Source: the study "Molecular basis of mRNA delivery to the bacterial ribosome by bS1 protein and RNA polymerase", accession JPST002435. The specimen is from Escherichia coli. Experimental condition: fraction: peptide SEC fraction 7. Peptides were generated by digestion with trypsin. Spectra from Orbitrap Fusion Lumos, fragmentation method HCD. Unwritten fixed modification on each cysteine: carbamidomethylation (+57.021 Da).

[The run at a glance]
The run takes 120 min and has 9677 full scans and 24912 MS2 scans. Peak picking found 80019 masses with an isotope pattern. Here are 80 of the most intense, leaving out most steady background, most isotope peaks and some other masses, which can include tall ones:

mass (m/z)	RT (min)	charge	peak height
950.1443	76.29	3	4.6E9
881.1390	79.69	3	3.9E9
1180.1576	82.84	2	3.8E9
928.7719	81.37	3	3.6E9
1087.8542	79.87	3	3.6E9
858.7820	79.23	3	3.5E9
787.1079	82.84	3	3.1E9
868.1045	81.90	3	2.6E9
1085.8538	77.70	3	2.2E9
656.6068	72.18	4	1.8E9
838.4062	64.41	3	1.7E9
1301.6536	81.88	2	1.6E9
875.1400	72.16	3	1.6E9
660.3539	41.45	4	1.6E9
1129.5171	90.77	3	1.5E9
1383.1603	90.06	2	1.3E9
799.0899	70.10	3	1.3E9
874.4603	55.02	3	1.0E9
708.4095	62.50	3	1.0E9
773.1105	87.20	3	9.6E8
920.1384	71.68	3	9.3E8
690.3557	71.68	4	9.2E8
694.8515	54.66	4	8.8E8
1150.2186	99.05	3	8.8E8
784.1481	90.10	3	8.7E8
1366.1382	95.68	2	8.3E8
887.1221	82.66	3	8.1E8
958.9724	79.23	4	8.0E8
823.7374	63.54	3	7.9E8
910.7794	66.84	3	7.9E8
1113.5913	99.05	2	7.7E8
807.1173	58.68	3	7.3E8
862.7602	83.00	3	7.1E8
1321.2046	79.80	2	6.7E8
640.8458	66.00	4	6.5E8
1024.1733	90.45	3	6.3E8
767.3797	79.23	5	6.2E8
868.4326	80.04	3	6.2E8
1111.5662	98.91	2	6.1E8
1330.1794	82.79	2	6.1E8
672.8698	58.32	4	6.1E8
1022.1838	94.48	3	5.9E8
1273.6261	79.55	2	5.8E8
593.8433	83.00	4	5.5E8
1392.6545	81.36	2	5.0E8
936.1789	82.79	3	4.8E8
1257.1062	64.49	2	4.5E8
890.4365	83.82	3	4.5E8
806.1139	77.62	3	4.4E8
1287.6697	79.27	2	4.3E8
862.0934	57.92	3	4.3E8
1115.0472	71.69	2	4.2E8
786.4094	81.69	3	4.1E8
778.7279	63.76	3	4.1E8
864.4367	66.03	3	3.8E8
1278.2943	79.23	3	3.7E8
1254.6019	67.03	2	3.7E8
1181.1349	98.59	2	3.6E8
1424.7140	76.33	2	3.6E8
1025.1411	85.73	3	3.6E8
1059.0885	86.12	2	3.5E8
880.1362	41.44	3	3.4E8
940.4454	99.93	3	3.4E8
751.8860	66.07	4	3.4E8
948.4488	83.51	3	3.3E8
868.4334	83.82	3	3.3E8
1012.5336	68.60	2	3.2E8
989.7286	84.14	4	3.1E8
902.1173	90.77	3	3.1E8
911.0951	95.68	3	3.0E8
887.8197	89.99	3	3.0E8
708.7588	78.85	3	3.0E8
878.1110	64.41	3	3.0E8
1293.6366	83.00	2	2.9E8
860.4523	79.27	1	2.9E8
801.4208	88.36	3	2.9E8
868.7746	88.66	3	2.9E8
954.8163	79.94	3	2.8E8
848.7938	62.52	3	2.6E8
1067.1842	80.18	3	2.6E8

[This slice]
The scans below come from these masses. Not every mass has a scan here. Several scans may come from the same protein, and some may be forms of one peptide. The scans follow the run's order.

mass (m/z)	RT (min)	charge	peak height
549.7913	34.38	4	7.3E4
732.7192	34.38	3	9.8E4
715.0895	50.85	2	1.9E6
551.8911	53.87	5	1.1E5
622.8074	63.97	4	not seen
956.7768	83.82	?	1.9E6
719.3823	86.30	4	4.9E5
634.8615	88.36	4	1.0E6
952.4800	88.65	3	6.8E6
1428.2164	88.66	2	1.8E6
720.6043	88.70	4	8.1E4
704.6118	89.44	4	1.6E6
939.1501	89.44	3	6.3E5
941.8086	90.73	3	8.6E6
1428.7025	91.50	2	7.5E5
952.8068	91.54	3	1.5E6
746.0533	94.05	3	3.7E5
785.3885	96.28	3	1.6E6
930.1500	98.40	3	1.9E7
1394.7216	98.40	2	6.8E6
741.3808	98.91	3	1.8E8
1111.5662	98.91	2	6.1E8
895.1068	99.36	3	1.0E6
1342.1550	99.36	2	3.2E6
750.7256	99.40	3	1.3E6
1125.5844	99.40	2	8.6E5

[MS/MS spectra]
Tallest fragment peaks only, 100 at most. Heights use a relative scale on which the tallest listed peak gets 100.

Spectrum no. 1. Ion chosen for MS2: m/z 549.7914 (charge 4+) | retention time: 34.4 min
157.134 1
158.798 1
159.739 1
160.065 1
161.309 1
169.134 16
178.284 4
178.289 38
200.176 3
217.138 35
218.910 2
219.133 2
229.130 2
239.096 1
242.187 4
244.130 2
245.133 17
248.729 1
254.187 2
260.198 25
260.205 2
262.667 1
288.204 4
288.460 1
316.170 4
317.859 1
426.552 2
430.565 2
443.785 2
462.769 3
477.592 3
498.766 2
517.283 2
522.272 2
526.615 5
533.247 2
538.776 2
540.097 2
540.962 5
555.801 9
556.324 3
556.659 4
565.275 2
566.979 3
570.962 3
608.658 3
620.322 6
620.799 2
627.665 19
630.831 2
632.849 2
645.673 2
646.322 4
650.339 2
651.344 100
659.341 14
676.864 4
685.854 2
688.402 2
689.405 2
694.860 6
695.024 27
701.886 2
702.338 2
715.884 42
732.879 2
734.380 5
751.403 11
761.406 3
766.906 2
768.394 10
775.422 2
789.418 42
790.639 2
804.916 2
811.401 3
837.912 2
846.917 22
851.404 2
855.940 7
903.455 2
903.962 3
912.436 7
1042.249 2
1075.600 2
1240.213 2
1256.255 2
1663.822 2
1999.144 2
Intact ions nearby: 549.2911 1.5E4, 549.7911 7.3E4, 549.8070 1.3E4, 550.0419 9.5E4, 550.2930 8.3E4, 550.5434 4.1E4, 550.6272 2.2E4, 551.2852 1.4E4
Proposed peptide: IMAGIDKDIEGEARPQPDIK
Chance of being right: 99%
Protein: Energy-dependent translational throttle protein EttA (ettA, P0A9W4)
What each peak is:
260.20  y2
462.77  y8(2+)
555.80  y10(2+)
620.32  y11(2+)
676.86  y12(2+)
734.38  y13(2+)
855.94  y15(2+)
570.96  y15(3+)
608.66  y16(3+)
627.67  y17(3+)
651.34  y18(3+)
695.02  y19(3+)
245.13  b2
316.17  b3
646.32  b18(3+)
242.19  y2-H2O
789.42  y14-H2O(2+)
903.96  y16-NH3(2+)
217.14  a2
244.13  int DK

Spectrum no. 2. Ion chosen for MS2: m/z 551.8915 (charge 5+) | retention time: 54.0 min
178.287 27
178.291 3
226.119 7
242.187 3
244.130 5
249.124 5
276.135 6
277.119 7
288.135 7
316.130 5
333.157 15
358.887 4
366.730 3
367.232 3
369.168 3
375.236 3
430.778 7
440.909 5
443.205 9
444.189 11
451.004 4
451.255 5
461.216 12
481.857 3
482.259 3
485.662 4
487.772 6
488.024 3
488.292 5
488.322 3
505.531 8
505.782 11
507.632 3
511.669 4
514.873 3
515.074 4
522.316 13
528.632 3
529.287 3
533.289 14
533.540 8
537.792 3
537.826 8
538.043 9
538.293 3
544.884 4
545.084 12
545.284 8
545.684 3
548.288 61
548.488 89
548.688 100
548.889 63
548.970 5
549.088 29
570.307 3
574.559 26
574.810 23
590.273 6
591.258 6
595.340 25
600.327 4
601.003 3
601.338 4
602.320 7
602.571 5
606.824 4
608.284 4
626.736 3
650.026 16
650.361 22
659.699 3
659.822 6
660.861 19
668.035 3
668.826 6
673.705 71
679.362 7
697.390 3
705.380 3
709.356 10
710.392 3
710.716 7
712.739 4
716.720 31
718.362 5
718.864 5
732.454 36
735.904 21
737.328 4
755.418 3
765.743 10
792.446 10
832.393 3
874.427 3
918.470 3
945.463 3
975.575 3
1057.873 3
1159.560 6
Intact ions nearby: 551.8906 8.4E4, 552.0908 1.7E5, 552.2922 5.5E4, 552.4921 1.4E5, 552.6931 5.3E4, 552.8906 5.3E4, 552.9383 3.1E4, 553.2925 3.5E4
Proposed peptide: QGFQFEAFRPQVMDVDKPLPHIR
Chance of being right: 99%
Protein: Ras-like GTPase YcjX (ycjX, P76046)
What each peak is:
522.32  y4
732.45  y6
366.73  y6(2+)
430.78  y7(2+)
975.58  y8
488.29  y8(2+)
537.83  y9(2+)
358.89  y9(3+)
595.34  y10(2+)
660.86  y11(2+)
440.91  y11(3+)
710.39  y12(2+)
548.97  y14(3+)
601.00  y15(3+)
650.03  y16(3+)
673.71  y17(3+)
716.72  y18(3+)
765.74  y19(3+)
514.87  y21(5+)
333.16  b3
461.22  b4
608.28  b5
737.33  b6
668.83  b11(2+)
718.36  b12(2+)
316.13  b3-NH3
443.21  b4-H2O
444.19  b4-NH3
590.27  b5-H2O
591.26  b5-NH3
659.82  b11-H2O(2+)
709.36  b12-H2O(2+)
832.39  b14-H2O(2+)
548.29  prec-H2O(5+)
548.49  prec-NH3(5+)
226.12  int PQ
244.13  int DK
249.12  int FE-CO
276.14  int FQ
277.12  int FE
529.29  int FRPQ
515.07  y21(5+) 13C
548.69  prec-NH3(5+) 13C
548.89  prec-NH3(5+) 13C2
549.09  prec-NH3(5+) 13C3
601.34  y15(3+) 13C
650.36  y16(3+) 13C
718.86  b12(2+) 13C

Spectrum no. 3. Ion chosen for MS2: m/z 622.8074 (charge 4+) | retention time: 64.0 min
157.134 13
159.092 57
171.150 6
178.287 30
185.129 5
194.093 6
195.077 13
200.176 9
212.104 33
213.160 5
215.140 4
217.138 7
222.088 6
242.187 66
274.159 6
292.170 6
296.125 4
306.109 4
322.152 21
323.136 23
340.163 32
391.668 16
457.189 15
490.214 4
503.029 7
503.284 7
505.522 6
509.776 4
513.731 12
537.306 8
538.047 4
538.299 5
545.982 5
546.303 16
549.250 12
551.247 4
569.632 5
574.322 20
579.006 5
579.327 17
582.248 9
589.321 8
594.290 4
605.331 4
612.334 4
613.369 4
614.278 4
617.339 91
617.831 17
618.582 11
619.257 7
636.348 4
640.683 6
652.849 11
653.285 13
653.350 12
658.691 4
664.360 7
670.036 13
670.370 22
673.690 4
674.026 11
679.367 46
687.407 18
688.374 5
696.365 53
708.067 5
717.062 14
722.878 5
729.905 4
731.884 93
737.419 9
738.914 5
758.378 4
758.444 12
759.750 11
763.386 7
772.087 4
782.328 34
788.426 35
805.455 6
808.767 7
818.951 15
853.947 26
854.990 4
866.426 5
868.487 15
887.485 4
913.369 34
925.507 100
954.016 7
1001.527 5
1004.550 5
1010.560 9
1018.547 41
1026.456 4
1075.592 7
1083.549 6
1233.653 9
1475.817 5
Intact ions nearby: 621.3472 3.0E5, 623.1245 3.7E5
Proposed peptide: MHGGAQAEMIASAPEEIRDLFSK
Chance of being right: 90%
Protein: DNA helicase IV (helD, P15038)
What each peak is:
1233.65  y10
652.85  y11(2+)
696.37  y12(2+)
731.88  y13(2+)
788.43  y14(2+)
853.95  y15(2+)
569.63  y15(3+)
582.25  b6
653.29  b7
782.33  b8
391.67  b8(2+)
913.37  b9
457.19  b9(2+)
1026.46  b10
513.73  b10(2+)
549.25  b11(2+)
722.88  y13-H2O(2+)
653.35  y11(2+) 13C

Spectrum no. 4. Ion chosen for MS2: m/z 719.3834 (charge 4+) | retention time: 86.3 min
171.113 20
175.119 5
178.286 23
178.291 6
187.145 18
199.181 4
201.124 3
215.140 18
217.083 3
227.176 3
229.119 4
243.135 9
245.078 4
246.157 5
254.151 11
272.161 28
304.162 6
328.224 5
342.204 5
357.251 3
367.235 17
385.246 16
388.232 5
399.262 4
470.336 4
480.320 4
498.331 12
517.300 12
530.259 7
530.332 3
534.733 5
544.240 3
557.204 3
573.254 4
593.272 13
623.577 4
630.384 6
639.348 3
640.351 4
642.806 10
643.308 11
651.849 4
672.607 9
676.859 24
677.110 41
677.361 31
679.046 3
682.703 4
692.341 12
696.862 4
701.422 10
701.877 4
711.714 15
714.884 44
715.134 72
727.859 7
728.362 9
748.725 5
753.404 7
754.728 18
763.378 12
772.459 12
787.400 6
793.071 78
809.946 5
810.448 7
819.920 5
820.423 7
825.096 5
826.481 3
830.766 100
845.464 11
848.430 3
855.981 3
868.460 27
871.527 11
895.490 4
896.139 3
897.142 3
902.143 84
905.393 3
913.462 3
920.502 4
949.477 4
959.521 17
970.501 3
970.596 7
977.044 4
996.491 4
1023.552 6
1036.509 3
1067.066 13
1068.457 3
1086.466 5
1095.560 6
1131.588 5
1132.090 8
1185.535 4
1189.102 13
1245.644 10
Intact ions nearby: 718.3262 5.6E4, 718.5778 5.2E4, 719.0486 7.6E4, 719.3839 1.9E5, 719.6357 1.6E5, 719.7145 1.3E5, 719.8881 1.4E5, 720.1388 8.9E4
Proposed peptide: AVTLLDESQLDALLDKLSGYAKPEER
Chance of being right: 99%
Protein: DNA helicase IV (helD, P15038)
What each peak is:
175.12  y1
304.16  y2
530.26  y4
949.48  y8
1036.51  y9
639.35  y11(2+)
696.86  y12(2+)
753.40  y13(2+)
809.95  y14(2+)
845.46  y15(2+)
959.52  y17(2+)
1023.55  y18(2+)
682.70  y18(3+)
1067.07  y19(2+)
711.71  y19(3+)
1131.59  y20(2+)
754.73  y20(3+)
1189.10  y21(2+)
793.07  y21(3+)
1245.64  y22(2+)
830.77  y22(3+)
868.46  y23(3+)
902.14  y24(3+)
676.86  y24(4+)
171.11  b2
272.16  b3
385.25  b4
498.33  b5
254.15  b3-H2O
367.24  b4-H2O
480.32  b5-H2O
357.25  a4
470.34  a5
714.88  prec-H2O(4+)
715.13  prec-NH3(4+)
187.15  int TL-CO
199.18  int LL-CO
201.12  int VT
215.14  int TL
217.08  int ES
227.18  int LL
229.12  int LD
245.08  int DE
328.22  int TLL
342.20  int LLD
677.11  y24(4+) 13C
677.36  y24(4+) 13C2
810.45  y14(2+) 13C
1132.09  y20(2+) 13C

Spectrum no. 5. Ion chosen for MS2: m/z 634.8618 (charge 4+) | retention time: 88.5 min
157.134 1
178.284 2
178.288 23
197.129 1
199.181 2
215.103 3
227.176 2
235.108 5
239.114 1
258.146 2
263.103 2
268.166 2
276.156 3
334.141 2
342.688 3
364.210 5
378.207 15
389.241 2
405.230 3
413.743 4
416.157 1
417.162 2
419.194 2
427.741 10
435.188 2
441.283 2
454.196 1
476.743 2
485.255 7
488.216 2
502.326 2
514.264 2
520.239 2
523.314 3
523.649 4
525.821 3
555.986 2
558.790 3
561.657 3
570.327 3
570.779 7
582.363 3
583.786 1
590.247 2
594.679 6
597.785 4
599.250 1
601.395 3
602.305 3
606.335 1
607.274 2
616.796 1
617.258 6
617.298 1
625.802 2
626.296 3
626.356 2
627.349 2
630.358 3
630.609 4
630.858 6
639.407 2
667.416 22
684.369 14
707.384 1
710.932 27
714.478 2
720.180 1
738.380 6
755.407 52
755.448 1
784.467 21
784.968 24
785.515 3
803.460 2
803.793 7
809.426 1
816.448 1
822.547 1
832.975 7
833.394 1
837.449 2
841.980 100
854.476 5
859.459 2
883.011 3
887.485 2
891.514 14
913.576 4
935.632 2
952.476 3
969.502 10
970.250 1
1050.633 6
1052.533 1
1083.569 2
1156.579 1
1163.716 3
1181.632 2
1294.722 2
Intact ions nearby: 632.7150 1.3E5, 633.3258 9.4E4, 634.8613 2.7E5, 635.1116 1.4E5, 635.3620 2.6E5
Proposed peptide: GALKAENAVDFSGLIHQAIVILEK
Chance of being right: 99%
Protein: DNA helicase IV (helD, P15038)
What each peak is:
276.16  y2
389.24  y3
502.33  y4
601.40  y5
714.48  y6
785.52  y7
913.58  y8
1050.63  y9
525.82  y9(2+)
1163.72  y10
582.36  y10(2+)
667.42  y12(2+)
710.93  y13(2+)
784.47  y14(2+)
523.31  y14(3+)
841.98  y15(2+)
561.66  y15(3+)
891.51  y16(2+)
594.68  y16(3+)
803.46  y22(3+)
441.28  b5
570.33  b6
684.37  b7
342.69  b7(2+)
755.41  b8
378.21  b8(2+)
854.48  b9
427.74  b9(2+)
969.50  b10
485.26  b10(2+)
558.79  b11(2+)
602.31  b12(2+)
258.15  y2-H2O
832.98  y15-H2O(2+)
738.38  b8-NH3
837.45  b9-NH3
952.48  b10-NH3
476.74  b10-NH3(2+)
630.36  prec-H2O(4+)
630.61  prec-NH3(4+)
199.18  int LI-CO
215.10  int VD
227.18  int LI
235.11  int FS
263.10  int DF
523.65  y14(3+) 13C
630.86  prec-NH3(4+) 13C
784.97  y14(2+) 13C

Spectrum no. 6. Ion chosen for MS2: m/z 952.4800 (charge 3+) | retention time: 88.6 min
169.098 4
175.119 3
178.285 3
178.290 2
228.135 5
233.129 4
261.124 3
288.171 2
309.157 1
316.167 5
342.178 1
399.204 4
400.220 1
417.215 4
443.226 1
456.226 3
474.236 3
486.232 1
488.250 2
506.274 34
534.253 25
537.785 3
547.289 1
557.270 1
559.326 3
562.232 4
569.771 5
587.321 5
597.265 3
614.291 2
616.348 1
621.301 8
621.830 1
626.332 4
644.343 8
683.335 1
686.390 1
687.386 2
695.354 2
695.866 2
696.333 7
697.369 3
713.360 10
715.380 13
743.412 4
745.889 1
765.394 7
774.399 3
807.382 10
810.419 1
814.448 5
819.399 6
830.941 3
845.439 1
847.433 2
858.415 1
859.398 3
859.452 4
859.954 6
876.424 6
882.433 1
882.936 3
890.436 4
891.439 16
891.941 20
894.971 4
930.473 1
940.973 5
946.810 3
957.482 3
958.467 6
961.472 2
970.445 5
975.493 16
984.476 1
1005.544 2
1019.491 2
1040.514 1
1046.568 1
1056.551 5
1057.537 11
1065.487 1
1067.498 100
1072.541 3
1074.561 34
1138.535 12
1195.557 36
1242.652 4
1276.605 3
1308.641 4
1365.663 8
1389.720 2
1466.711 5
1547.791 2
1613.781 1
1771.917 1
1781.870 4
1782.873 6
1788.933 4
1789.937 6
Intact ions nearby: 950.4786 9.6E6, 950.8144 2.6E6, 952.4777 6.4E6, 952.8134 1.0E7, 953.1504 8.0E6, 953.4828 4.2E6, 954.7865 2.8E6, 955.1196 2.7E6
Proposed peptide: VQNTNGVYVVPAFTGLGAPYWDPYAR
Chance of being right: 99%
Protein: Glycerol kinase (glpK, P0A6F4)
What each peak is:
175.12  y1
506.27  y4
621.30  y5
807.38  y6
970.45  y7
1067.50  y8
534.25  y8(2+)
1138.54  y9
569.77  y9(2+)
1195.56  y10
1308.64  y11
1365.66  y12
683.34  y12(2+)
1466.71  y13
1613.78  y14
1781.87  y16
891.44  y16(2+)
940.97  y17(2+)
228.14  b2
342.18  b3
443.23  b4
557.27  b5
614.29  b6
713.36  b7
876.42  b8
975.49  b9
1074.56  b10
1242.65  b12
1389.72  b13
1547.79  b15
1788.93  b18
882.43  y16-H2O(2+)
597.27  b6-NH3
695.35  b7-H2O
696.33  b7-NH3
858.42  b8-H2O
859.40  b8-NH3
957.48  b9-H2O
958.47  b9-NH3
1056.55  b10-H2O
1057.54  b10-NH3
1771.92  b18-NH3
1046.57  a10
946.81  prec-NH3(3+)
169.10  int PA
233.13  int PY-CO
261.12  int PY
316.17  int PAF
417.22  int PAFT
474.24  int PAFTG
562.23  int PYWD
587.32  int PAFTGL
882.94  y16-H2O(2+) 13C
891.94  y16(2+) 13C
1782.87  y16 13C
1789.94  b18 13C

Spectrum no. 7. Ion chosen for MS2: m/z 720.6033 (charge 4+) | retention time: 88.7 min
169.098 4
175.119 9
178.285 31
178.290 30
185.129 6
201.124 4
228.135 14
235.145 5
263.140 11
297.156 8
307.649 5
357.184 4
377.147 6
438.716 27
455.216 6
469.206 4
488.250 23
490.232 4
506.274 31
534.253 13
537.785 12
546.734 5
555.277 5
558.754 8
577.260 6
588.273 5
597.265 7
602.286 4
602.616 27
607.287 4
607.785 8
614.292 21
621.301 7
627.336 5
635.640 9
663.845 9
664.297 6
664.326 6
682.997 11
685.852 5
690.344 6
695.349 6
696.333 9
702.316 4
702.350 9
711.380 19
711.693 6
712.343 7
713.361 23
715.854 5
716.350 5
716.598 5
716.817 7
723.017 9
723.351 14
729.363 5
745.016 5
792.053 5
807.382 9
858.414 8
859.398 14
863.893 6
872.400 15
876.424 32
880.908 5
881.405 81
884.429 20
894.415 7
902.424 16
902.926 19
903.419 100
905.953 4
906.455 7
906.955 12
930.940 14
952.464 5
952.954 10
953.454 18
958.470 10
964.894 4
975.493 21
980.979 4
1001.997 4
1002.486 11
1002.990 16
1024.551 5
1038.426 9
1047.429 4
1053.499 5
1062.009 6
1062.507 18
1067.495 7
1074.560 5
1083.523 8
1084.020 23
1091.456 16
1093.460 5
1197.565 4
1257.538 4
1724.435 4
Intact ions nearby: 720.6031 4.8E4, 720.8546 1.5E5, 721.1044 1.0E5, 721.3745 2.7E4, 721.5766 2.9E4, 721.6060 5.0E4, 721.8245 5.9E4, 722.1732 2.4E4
Proposed peptide: no confident match

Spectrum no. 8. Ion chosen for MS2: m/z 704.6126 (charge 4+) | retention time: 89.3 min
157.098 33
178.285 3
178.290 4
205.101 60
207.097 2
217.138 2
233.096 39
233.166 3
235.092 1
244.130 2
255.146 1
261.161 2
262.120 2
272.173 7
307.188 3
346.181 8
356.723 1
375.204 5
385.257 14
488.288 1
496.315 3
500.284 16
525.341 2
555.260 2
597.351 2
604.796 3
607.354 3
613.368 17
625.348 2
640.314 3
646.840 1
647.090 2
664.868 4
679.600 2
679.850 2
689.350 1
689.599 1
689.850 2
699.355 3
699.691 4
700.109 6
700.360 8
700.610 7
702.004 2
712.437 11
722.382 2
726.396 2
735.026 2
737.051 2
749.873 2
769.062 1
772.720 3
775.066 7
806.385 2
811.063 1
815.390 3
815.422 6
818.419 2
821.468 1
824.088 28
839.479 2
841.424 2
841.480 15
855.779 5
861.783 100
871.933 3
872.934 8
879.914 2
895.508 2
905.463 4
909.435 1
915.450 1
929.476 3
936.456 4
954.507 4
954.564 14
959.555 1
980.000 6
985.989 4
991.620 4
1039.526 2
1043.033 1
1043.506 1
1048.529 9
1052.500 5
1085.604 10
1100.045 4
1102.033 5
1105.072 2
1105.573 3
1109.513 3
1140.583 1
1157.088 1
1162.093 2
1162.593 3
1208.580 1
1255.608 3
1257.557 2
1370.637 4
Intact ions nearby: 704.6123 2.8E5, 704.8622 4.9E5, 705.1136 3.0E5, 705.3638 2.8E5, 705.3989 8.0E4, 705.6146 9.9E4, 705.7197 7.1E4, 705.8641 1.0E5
Proposed peptide: TMLFNIHTLDWDDKMLEVLDIPR
Chance of being right: 99%
Protein: Glycerol kinase (glpK, P0A6F4)
What each peak is:
272.17  y2
385.26  y3
500.28  y4
613.37  y5
307.19  y5(2+)
712.44  y6
356.72  y6(2+)
841.48  y7
954.56  y8
1085.60  y9
607.35  y10(2+)
664.87  y11(2+)
722.38  y12(2+)
815.42  y13(2+)
872.93  y14(2+)
929.48  y15(2+)
980.00  y16(2+)
1048.53  y17(2+)
699.36  y17(3+)
1105.07  y18(2+)
737.05  y18(3+)
1162.09  y19(2+)
775.07  y19(3+)
824.09  y20(3+)
861.78  y21(3+)
905.46  y22(3+)
233.10  b2
346.18  b3
1052.50  b17(2+)
702.00  b17(3+)
1102.03  b18(2+)
735.03  b18(3+)
772.72  b19(3+)
811.06  b20(3+)
255.15  y2-NH3
1039.53  y17-H2O(2+)
205.10  a2
700.11  prec-H2O(4+)
700.36  prec-NH3(4+)
233.17  int LF-CO
244.13  int DK
261.16  int LF
262.12  int FN
375.20  int LFN
488.29  int LFNI
699.69  y17(3+) 13C
700.61  prec-NH3(4+) 13C
1105.57  y18(2+) 13C
1162.59  y19(2+) 13C

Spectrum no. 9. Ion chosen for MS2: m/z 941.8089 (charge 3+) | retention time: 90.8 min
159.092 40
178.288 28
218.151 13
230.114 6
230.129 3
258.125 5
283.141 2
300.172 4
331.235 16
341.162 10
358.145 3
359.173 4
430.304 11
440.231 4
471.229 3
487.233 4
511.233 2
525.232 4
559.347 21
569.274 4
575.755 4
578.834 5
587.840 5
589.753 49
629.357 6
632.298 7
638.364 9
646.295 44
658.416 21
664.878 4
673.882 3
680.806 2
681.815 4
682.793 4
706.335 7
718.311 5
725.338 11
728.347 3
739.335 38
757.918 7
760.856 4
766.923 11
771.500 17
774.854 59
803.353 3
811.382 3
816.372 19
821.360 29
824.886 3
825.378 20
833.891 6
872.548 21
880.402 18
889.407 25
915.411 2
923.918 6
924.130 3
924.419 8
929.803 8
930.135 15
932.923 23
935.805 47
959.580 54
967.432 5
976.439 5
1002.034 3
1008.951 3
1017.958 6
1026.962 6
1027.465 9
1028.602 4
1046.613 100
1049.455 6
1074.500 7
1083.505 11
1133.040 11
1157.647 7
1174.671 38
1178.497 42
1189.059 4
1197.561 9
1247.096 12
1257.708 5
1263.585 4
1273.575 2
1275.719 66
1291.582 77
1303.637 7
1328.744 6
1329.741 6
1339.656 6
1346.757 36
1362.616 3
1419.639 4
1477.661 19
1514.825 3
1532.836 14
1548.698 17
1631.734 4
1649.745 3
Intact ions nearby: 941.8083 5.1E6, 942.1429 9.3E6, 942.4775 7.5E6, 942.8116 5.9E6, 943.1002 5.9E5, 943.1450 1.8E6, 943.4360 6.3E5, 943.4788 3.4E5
Proposed peptide: PGWVEHDPMEIWATQSSTLVEVLAK
Chance of being right: 99%
Protein: Glycerol kinase (glpK, P0A6F4)
What each peak is:
218.15  y2
331.24  y3
430.30  y4
559.35  y5
658.42  y6
771.50  y7
872.55  y8
959.58  y9
1046.61  y10
1174.67  y11
587.84  y11(2+)
1275.72  y12
638.36  y12(2+)
1346.76  y13
673.88  y13(2+)
1532.84  y14
766.92  y14(2+)
1002.03  y18(2+)
341.16  b3
440.23  b4
569.27  b5
706.34  b6
821.36  b7
1049.46  b9
525.23  b9(2+)
1178.50  b10
589.75  b10(2+)
1291.58  b11
646.30  b11(2+)
1477.66  b12
739.34  b12(2+)
1548.70  b13
774.85  b13(2+)
1649.75  b14
825.38  b14(2+)
889.41  b15(2+)
932.92  b16(2+)
976.44  b17(2+)
1026.96  b18(2+)
1083.51  b19(2+)
1133.04  b20(2+)
1197.56  b21(2+)
1247.10  b22(2+)
1303.64  b23(2+)
1028.60  y10-H2O
1157.65  y11-NH3
578.83  y11-H2O(2+)
1257.71  y12-H2O
629.36  y12-H2O(2+)
1328.74  y13-H2O
1329.74  y13-NH3
664.88  y13-H2O(2+)
1514.83  y14-H2O
757.92  y14-H2O(2+)
803.35  b7-H2O
1273.58  b11-H2O
1631.73  b14-H2O
816.37  b14-H2O(2+)
880.40  b15-H2O(2+)
923.92  b16-H2O(2+)
967.43  b17-H2O(2+)
1017.96  b18-H2O(2+)
1074.50  b19-H2O(2+)
1263.59  a11
935.81  prec-H2O(3+)
230.11  int TQ
230.13  int WA-CO
258.13  int WA
300.17  int IW
358.15  int PME
359.17  int WAT
471.23  int PMEI
487.23  int WATQ
728.35  int PMEIWA
159.09  imm(W)
924.42  b16-H2O(2+) 13C
1027.47  b18(2+) 13C

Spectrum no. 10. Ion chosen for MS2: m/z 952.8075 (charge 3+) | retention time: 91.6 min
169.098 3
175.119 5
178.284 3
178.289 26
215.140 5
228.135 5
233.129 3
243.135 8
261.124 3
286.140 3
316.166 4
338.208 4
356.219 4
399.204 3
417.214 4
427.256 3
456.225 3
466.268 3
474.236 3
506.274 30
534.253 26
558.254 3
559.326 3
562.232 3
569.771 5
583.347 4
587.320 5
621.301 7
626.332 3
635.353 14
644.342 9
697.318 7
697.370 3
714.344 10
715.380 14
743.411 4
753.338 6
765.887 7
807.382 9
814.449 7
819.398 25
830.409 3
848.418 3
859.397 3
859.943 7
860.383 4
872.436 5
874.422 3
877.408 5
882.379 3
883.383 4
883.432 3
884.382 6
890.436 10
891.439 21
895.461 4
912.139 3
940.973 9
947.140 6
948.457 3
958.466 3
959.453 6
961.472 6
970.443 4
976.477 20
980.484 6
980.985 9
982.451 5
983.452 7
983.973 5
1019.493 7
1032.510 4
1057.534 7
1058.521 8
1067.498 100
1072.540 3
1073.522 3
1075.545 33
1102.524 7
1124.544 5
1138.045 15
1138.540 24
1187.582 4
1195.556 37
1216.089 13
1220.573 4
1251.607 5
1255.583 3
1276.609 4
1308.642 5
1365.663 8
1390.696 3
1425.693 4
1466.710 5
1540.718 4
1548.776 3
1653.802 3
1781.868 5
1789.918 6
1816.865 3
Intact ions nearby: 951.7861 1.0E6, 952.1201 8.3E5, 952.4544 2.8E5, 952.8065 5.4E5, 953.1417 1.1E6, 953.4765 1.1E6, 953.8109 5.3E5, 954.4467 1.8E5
Compared with scan 6, the neutral mass is about 0.98 Da heavier. Recurring here: that scan's y9(2+), y10, y11, y12, y13, y16, y16(2+) and y17(2+). Moved by the same mass: scan 6's b5 to 558.25, b7 to 714.34, b8 to 877.41, b9 to 976.48, b10 to 1075.55.
Proposed peptide: VQNTN[Deamidated]GVYVVPAFTGLGAPYWDPYAR
Chance of being right: 90%
Next best: VQN[Deamidated]TNGVYVVPAFTGLGAPYWDPYAR, 10%
The peaks do not settle the modification site.
Protein: Glycerol kinase (glpK, P0A6F4)
What each peak is for the first candidate:
175.12  y1
506.27  y4
621.30  y5
807.38  y6
970.44  y7
1067.50  y8
534.25  y8(2+)
1138.54  y9
569.77  y9(2+)
1195.56  y10
1308.64  y11
1365.66  y12
1466.71  y13
1781.87  y16
891.44  y16(2+)
940.97  y17(2+)
228.14  b2
558.25  b5
714.34  b7
877.41  b8
976.48  b9
1075.55  b10
1390.70  b13
1548.78  b15
1789.92  b18
697.32  b7-NH3
859.40  b8-H2O
860.38  b8-NH3
958.47  b9-H2O
959.45  b9-NH3
1057.53  b10-H2O
1058.52  b10-NH3
947.14  prec-NH3(3+)
169.10  int PA
233.13  int PY-CO
261.12  int PY
316.17  int PAF
417.21  int PAFT
474.24  int PAFTG
562.23  int PYWD
587.32  int PAFTGL

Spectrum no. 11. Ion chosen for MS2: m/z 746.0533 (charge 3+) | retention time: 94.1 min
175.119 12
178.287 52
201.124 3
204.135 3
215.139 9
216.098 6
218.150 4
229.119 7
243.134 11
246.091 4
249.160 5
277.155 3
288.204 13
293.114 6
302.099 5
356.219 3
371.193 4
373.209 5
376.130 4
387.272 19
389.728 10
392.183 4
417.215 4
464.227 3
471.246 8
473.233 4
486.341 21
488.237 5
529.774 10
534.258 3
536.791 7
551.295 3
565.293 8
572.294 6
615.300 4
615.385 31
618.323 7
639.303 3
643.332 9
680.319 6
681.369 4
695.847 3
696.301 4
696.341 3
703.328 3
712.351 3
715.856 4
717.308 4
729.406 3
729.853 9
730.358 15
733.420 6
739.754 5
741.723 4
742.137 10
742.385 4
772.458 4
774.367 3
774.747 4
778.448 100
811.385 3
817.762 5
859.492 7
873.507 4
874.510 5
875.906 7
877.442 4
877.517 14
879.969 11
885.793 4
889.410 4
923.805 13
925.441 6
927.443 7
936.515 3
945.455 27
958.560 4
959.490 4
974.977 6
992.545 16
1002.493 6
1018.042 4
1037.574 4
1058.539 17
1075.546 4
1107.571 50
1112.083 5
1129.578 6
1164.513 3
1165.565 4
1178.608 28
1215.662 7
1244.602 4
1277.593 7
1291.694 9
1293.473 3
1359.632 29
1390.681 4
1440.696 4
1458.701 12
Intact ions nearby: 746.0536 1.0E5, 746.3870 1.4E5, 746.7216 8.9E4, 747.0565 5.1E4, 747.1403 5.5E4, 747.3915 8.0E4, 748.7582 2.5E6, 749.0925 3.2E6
Proposed peptide: unknown

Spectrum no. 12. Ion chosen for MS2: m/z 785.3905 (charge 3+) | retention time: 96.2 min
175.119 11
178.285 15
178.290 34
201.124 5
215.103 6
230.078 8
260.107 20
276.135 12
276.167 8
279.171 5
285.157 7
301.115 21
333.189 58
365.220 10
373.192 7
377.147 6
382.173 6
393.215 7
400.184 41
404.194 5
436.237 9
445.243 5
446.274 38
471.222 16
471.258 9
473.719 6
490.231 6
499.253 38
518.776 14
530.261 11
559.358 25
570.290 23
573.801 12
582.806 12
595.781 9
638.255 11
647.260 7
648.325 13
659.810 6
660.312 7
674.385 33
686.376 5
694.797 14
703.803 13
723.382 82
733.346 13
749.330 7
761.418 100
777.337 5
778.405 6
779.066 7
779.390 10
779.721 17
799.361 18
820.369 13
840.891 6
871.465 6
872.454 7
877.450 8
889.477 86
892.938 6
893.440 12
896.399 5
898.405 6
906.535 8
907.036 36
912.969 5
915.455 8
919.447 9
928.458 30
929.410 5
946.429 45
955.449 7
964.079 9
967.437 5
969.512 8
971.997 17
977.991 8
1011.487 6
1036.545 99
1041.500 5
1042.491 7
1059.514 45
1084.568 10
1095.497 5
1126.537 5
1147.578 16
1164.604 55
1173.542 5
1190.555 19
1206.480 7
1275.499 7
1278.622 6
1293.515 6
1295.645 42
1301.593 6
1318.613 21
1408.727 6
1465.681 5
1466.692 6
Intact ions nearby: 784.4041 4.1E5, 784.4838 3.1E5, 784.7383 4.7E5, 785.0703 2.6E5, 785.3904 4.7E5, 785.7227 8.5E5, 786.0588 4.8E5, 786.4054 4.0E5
Proposed peptide: VDGGAVAN[Deamidated]NFLMQFQSDILGTR
Chance of being right: 60%
Next best: VDGGAVANN[Deamidated]FLMQFQSDILGTR, 40%
The peaks do not settle the modification site.
Protein: Glycerol kinase (glpK, P0A6F4)
What each peak is for the first candidate:
175.12  y1
276.17  y2
333.19  y3
446.27  y4
559.36  y5
674.39  y6
761.42  y7
889.48  y8
445.24  y8(2+)
1036.55  y9
518.78  y9(2+)
1164.60  y10
582.81  y10(2+)
1295.65  y11
648.33  y11(2+)
1408.73  y12
778.41  y13(2+)
892.94  y15(2+)
928.46  y16(2+)
977.99  y17(2+)
215.10  b2
400.18  b5
499.25  b6
570.29  b7
799.36  b9
946.43  b10
1059.51  b11
1190.56  b12
1318.61  b13
1465.68  b14
871.47  y8-H2O
872.45  y8-NH3
436.24  y8-H2O(2+)
1147.58  y10-NH3
573.80  y10-H2O(2+)
1278.62  y11-NH3
919.45  y16-H2O(2+)
382.17  b5-H2O
929.41  b10-NH3
1041.50  b11-H2O
1042.49  b11-NH3
1301.59  b13-NH3
471.26  a6
779.39  prec-H2O(3+)
779.72  prec-NH3(3+)
230.08  int N[Deamidated]N
260.11  int MQ
276.14  int QF
285.16  int GGAV
301.12  int AN[Deamidated]N
373.19  int LMQ
377.15  int N[Deamidated]NF
404.19  int QFQ
490.23  int N[Deamidated]NFL
893.44  y15(2+) 13C
1466.69  b14 13C

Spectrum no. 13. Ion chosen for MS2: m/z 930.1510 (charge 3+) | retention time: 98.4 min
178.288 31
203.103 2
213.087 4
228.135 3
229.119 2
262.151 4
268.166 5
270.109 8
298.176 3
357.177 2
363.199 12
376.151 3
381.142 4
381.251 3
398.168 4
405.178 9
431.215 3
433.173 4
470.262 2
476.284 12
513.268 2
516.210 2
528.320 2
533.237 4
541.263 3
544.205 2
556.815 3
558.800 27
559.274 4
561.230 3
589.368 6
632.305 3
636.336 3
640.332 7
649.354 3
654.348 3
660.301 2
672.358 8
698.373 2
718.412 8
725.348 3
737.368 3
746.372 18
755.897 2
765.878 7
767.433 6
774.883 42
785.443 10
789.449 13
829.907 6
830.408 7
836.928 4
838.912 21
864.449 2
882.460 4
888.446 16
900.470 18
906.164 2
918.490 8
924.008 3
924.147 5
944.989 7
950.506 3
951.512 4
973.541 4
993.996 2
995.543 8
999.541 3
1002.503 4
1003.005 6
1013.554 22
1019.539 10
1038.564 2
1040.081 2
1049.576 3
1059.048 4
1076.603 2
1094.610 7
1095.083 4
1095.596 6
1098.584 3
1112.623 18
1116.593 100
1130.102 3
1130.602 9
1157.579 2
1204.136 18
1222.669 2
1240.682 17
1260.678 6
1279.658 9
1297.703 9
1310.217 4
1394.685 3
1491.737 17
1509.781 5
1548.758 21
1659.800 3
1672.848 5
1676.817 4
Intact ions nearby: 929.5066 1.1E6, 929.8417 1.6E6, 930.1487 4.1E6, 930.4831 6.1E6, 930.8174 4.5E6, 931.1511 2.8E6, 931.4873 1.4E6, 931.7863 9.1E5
Proposed peptide: TTLDQLLDIVQGPDYPTEAEIITSR
Chance of being right: 99%
Protein: DNA topoisomerase 4 subunit A (parC, P0AFI3)
What each peak is:
262.15  y2
363.20  y3
476.28  y4
589.37  y5
718.41  y6
789.45  y7
918.49  y8
1019.54  y9
1116.59  y10
558.80  y10(2+)
1279.66  y11
640.33  y11(2+)
1394.69  y12
1491.74  y13
746.37  y13(2+)
1548.76  y14
774.88  y14(2+)
1676.82  y15
838.91  y15(2+)
888.45  y16(2+)
944.99  y17(2+)
1002.50  y18(2+)
1059.05  y19(2+)
203.10  b2
431.22  b4
559.27  b5
672.36  b6
785.44  b7
900.47  b8
1013.55  b9
1112.62  b10
1240.68  b11
1297.70  b12
1509.78  b14
1672.85  b15
1098.58  y10-H2O
737.37  y13-H2O(2+)
765.88  y14-H2O(2+)
1659.80  y15-NH3
829.91  y15-H2O(2+)
994.00  y18-NH3(2+)
298.18  b3-H2O
541.26  b5-H2O
654.35  b6-H2O
767.43  b7-H2O
882.46  b8-H2O
995.54  b9-H2O
1094.61  b10-H2O
1095.60  b10-NH3
1222.67  b11-H2O
924.15  prec-H2O(3+)
213.09  int PD
228.14  int VQ
229.12  int LD
270.11  int GPD
357.18  int LDQ
376.15  int PDY
398.17  int QGPD
433.17  int GPDY
470.26  int LDQL
830.41  y15-H2O(2+) 13C
1003.01  y18(2+) 13C

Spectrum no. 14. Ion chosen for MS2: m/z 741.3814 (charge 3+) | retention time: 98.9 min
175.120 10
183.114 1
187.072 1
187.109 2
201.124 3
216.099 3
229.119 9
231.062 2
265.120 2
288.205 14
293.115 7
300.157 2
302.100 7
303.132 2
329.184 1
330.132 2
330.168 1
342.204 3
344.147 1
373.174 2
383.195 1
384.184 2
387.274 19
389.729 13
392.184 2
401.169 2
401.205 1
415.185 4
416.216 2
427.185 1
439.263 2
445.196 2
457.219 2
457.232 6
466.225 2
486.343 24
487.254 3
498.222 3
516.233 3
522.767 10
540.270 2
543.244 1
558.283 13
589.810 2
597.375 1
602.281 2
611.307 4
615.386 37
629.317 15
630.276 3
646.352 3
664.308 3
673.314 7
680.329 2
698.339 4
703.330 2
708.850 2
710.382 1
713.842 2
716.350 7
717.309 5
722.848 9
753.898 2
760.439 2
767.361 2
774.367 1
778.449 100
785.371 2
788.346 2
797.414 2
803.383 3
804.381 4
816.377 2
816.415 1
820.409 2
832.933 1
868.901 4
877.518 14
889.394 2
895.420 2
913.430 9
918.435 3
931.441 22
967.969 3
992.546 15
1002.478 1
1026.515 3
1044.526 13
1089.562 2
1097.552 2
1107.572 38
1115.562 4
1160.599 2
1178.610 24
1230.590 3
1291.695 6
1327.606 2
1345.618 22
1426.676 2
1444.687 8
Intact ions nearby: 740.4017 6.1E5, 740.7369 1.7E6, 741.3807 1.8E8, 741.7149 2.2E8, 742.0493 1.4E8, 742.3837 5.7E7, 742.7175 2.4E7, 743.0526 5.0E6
Proposed peptide: LDLDTASSQLADDVYEVVLR
Chance of being right: 99%
Protein: Protein-export protein SecB (secB, P0AG88)
What each peak is:
175.12  y1
288.21  y2
387.27  y3
486.34  y4
615.39  y5
778.45  y6
389.73  y6(2+)
877.52  y7
439.26  y7(2+)
992.55  y8
1107.57  y9
1178.61  y10
589.81  y10(2+)
1291.70  y11
646.35  y11(2+)
710.38  y12(2+)
753.90  y13(2+)
797.41  y14(2+)
832.93  y15(2+)
229.12  b2
342.20  b3
457.23  b4
558.28  b5
629.32  b6
716.35  b7
803.38  b8
931.44  b9
1044.53  b10
1115.56  b11
1230.59  b12
1345.62  b13
1444.69  b14
597.38  y5-H2O
760.44  y6-H2O
1089.56  y9-H2O
1160.60  y10-H2O
540.27  b5-H2O
611.31  b6-H2O
698.34  b7-H2O
785.37  b8-H2O
913.43  b9-H2O
1026.52  b10-H2O
1097.55  b11-H2O
1327.61  b13-H2O
1426.68  b14-H2O
201.12  a2
187.07  int AD
216.10  int SQ
231.06  int DD
265.12  int YE-CO
293.12  int YE
300.16  int LAD
302.10  int ADD
303.13  int SSQ
329.18  int SQL
330.13  int DDV
330.17  int LDT
344.15  int DLD
392.18  int VYE
401.17  int ADDV
401.21  int LDTA
415.19  int LADD
416.22  int SSQL
445.20  int DLDT

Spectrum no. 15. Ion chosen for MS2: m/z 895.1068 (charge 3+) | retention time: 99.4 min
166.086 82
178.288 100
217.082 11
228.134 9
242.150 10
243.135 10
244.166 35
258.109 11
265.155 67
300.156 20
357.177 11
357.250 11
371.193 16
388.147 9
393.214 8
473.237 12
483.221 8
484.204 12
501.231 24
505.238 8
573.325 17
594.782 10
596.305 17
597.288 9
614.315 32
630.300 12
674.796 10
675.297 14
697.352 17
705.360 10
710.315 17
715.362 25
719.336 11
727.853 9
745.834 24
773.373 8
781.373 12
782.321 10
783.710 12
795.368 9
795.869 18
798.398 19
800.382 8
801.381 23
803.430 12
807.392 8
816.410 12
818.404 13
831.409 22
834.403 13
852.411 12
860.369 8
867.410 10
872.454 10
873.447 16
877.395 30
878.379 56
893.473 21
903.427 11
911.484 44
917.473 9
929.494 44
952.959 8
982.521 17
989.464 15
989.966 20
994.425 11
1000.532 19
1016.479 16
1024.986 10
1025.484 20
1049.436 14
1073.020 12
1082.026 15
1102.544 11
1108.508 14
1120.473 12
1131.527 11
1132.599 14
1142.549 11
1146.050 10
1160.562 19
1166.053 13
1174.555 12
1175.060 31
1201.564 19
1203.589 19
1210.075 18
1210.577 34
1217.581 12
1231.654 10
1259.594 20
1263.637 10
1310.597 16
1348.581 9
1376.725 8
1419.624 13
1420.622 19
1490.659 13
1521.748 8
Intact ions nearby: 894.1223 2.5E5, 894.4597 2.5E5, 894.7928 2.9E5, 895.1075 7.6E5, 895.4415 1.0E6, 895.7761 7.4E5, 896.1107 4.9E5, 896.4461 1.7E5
Proposed peptide: SENGLLTTIACGPTGEVNYALEGAVF
Chance of being right: 99%
Protein: Glycerol kinase (glpK, P0A6F4)
What each peak is:
166.09  y1
265.16  y2
393.21  y4
217.08  b2
388.15  b4
501.23  b5
614.32  b6
715.36  b7
816.41  b8
929.49  b9
1000.53  b10
1160.56  b11
1217.58  b12
483.22  b5-H2O
484.20  b5-NH3
596.31  b6-H2O
597.29  b6-NH3
697.35  b7-H2O
798.40  b8-H2O
911.48  b9-H2O
982.52  b10-H2O
1142.55  b11-H2O
473.24  a5
228.13  int GAV
258.11  int EGA
300.16  int LEG
357.18  int EGAV
371.19  int ALEG

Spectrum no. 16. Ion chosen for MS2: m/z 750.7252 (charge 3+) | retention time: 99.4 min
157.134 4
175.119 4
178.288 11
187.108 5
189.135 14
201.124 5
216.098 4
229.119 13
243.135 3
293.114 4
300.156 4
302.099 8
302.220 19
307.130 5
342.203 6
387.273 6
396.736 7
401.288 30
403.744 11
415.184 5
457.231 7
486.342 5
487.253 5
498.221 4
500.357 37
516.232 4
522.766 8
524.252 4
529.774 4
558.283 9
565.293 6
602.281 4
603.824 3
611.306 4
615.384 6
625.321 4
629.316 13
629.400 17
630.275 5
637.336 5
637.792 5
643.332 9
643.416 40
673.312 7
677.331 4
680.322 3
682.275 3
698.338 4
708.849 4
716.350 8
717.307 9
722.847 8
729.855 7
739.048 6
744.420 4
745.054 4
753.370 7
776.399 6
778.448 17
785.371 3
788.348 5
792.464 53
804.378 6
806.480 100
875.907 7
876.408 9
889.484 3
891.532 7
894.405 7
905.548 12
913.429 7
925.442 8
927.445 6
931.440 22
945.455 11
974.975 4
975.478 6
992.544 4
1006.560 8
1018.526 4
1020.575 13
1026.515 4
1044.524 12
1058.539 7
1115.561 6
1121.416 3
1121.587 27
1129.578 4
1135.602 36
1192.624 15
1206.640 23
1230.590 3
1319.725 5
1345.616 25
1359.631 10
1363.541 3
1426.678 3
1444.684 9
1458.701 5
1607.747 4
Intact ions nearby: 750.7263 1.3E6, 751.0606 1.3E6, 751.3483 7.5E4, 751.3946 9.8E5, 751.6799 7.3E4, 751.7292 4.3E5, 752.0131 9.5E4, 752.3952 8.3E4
Relative to scan 14, this peptide measures about 28.03 Da heavier. Recurring here: scan 14's b6, b7, b9, b10, b11, b12, b13 and b14. Shifted by that mass, divided by the ion's charge: scan 14's y5 to 643.42, y6 to 806.48, y6(2+) to 403.74, y7 to 905.55, y8 to 1020.58.
Proposed peptide: LDLDTASSQLADDVYE[Methyl]VVLR[Methyl]
Chance of being right: 85%
Next best: something else, 15%
Protein: Protein-export protein SecB (secB, P0AG88)
What each peak is:
189.14  y1
302.22  y2
401.29  y3
500.36  y4
643.42  y5
806.48  y6
403.74  y6(2+)
905.55  y7
1020.58  y8
1135.60  y9
1206.64  y10
603.82  y10(2+)
1319.73  y11
229.12  b2
342.20  b3
457.23  b4
558.28  b5
629.32  b6
716.35  b7
931.44  b9
1044.52  b10
1115.56  b11
1230.59  b12
1345.62  b13
1444.68  b14
1607.75  b15
611.31  b6-H2O
698.34  b7-H2O
785.37  b8-H2O
913.43  b9-H2O
1026.52  b10-H2O
1426.68  b14-H2O
201.12  a2
745.05  prec-NH3(3+)
216.10  int SQ
243.14  int E[Methyl]V
300.16  int LAD
302.10  int ADD
307.13  int YE[Methyl]
415.18  int LADD

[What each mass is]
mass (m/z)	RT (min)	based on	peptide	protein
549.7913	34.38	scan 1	IMAGIDKDIEGEARPQPDIK	ettA
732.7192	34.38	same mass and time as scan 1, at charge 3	IMAGIDKDIEGEARPQPDIK	ettA
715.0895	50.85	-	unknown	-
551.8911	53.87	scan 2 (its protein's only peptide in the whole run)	QGFQFEAFRPQVMDVDKPLPHIR	ycjX (rests on one peptide)
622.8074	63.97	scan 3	MHGGAQAEMIASAPEEIRDLFSK	helD
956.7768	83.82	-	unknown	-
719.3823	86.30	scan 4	AVTLLDESQLDALLDKLSGYAKPEER	helD
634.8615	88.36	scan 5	GALKAENAVDFSGLIHQAIVILEK	helD
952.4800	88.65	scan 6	VQNTNGVYVVPAFTGLGAPYWDPYAR	glpK
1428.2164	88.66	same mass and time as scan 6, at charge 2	VQNTNGVYVVPAFTGLGAPYWDPYAR	glpK
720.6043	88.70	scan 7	unknown	-
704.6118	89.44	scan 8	TMLFNIHTLDWDDKMLEVLDIPR	glpK
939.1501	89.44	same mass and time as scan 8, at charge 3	TMLFNIHTLDWDDKMLEVLDIPR	glpK
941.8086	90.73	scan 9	PGWVEHDPMEIWATQSSTLVEVLAK	glpK
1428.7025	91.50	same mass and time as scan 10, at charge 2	VQNTN[Deamidated]GVYVVPAFTGLGAPYWDPYAR (site uncertain)	glpK
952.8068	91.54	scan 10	VQNTN[Deamidated]GVYVVPAFTGLGAPYWDPYAR (site uncertain)	glpK
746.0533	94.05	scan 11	unknown	-
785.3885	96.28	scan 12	VDGGAVAN[Deamidated]NFLMQFQSDILGTR (site uncertain)	glpK
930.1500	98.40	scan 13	TTLDQLLDIVQGPDYPTEAEIITSR	parC
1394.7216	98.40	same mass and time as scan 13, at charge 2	TTLDQLLDIVQGPDYPTEAEIITSR	parC
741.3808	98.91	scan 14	LDLDTASSQLADDVYEVVLR	secB
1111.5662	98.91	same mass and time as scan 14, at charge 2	LDLDTASSQLADDVYEVVLR	secB
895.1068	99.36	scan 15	SENGLLTTIACGPTGEVNYALEGAVF	glpK
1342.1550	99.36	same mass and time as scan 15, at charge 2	SENGLLTTIACGPTGEVNYALEGAVF	glpK
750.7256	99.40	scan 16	LDLDTASSQLADDVYE[Methyl]VVLR[Methyl]	secB
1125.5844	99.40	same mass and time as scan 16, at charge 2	LDLDTASSQLADDVYE[Methyl]VVLR[Methyl]	secB

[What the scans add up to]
- Scans 3, 4 and 5: 3 peptides of DNA helicase IV (helD, P15038). These scans cover residues 365-387, 401-424 and 537-562 of its 684 residues.
- Scans 6, 8, 9, 10, 12 and 15: 5 peptides of Glycerol kinase (glpK, P0A6F4). These scans cover residues 43-67, 190-212, 283-308, 337-362 and 409-430 of its 502 residues.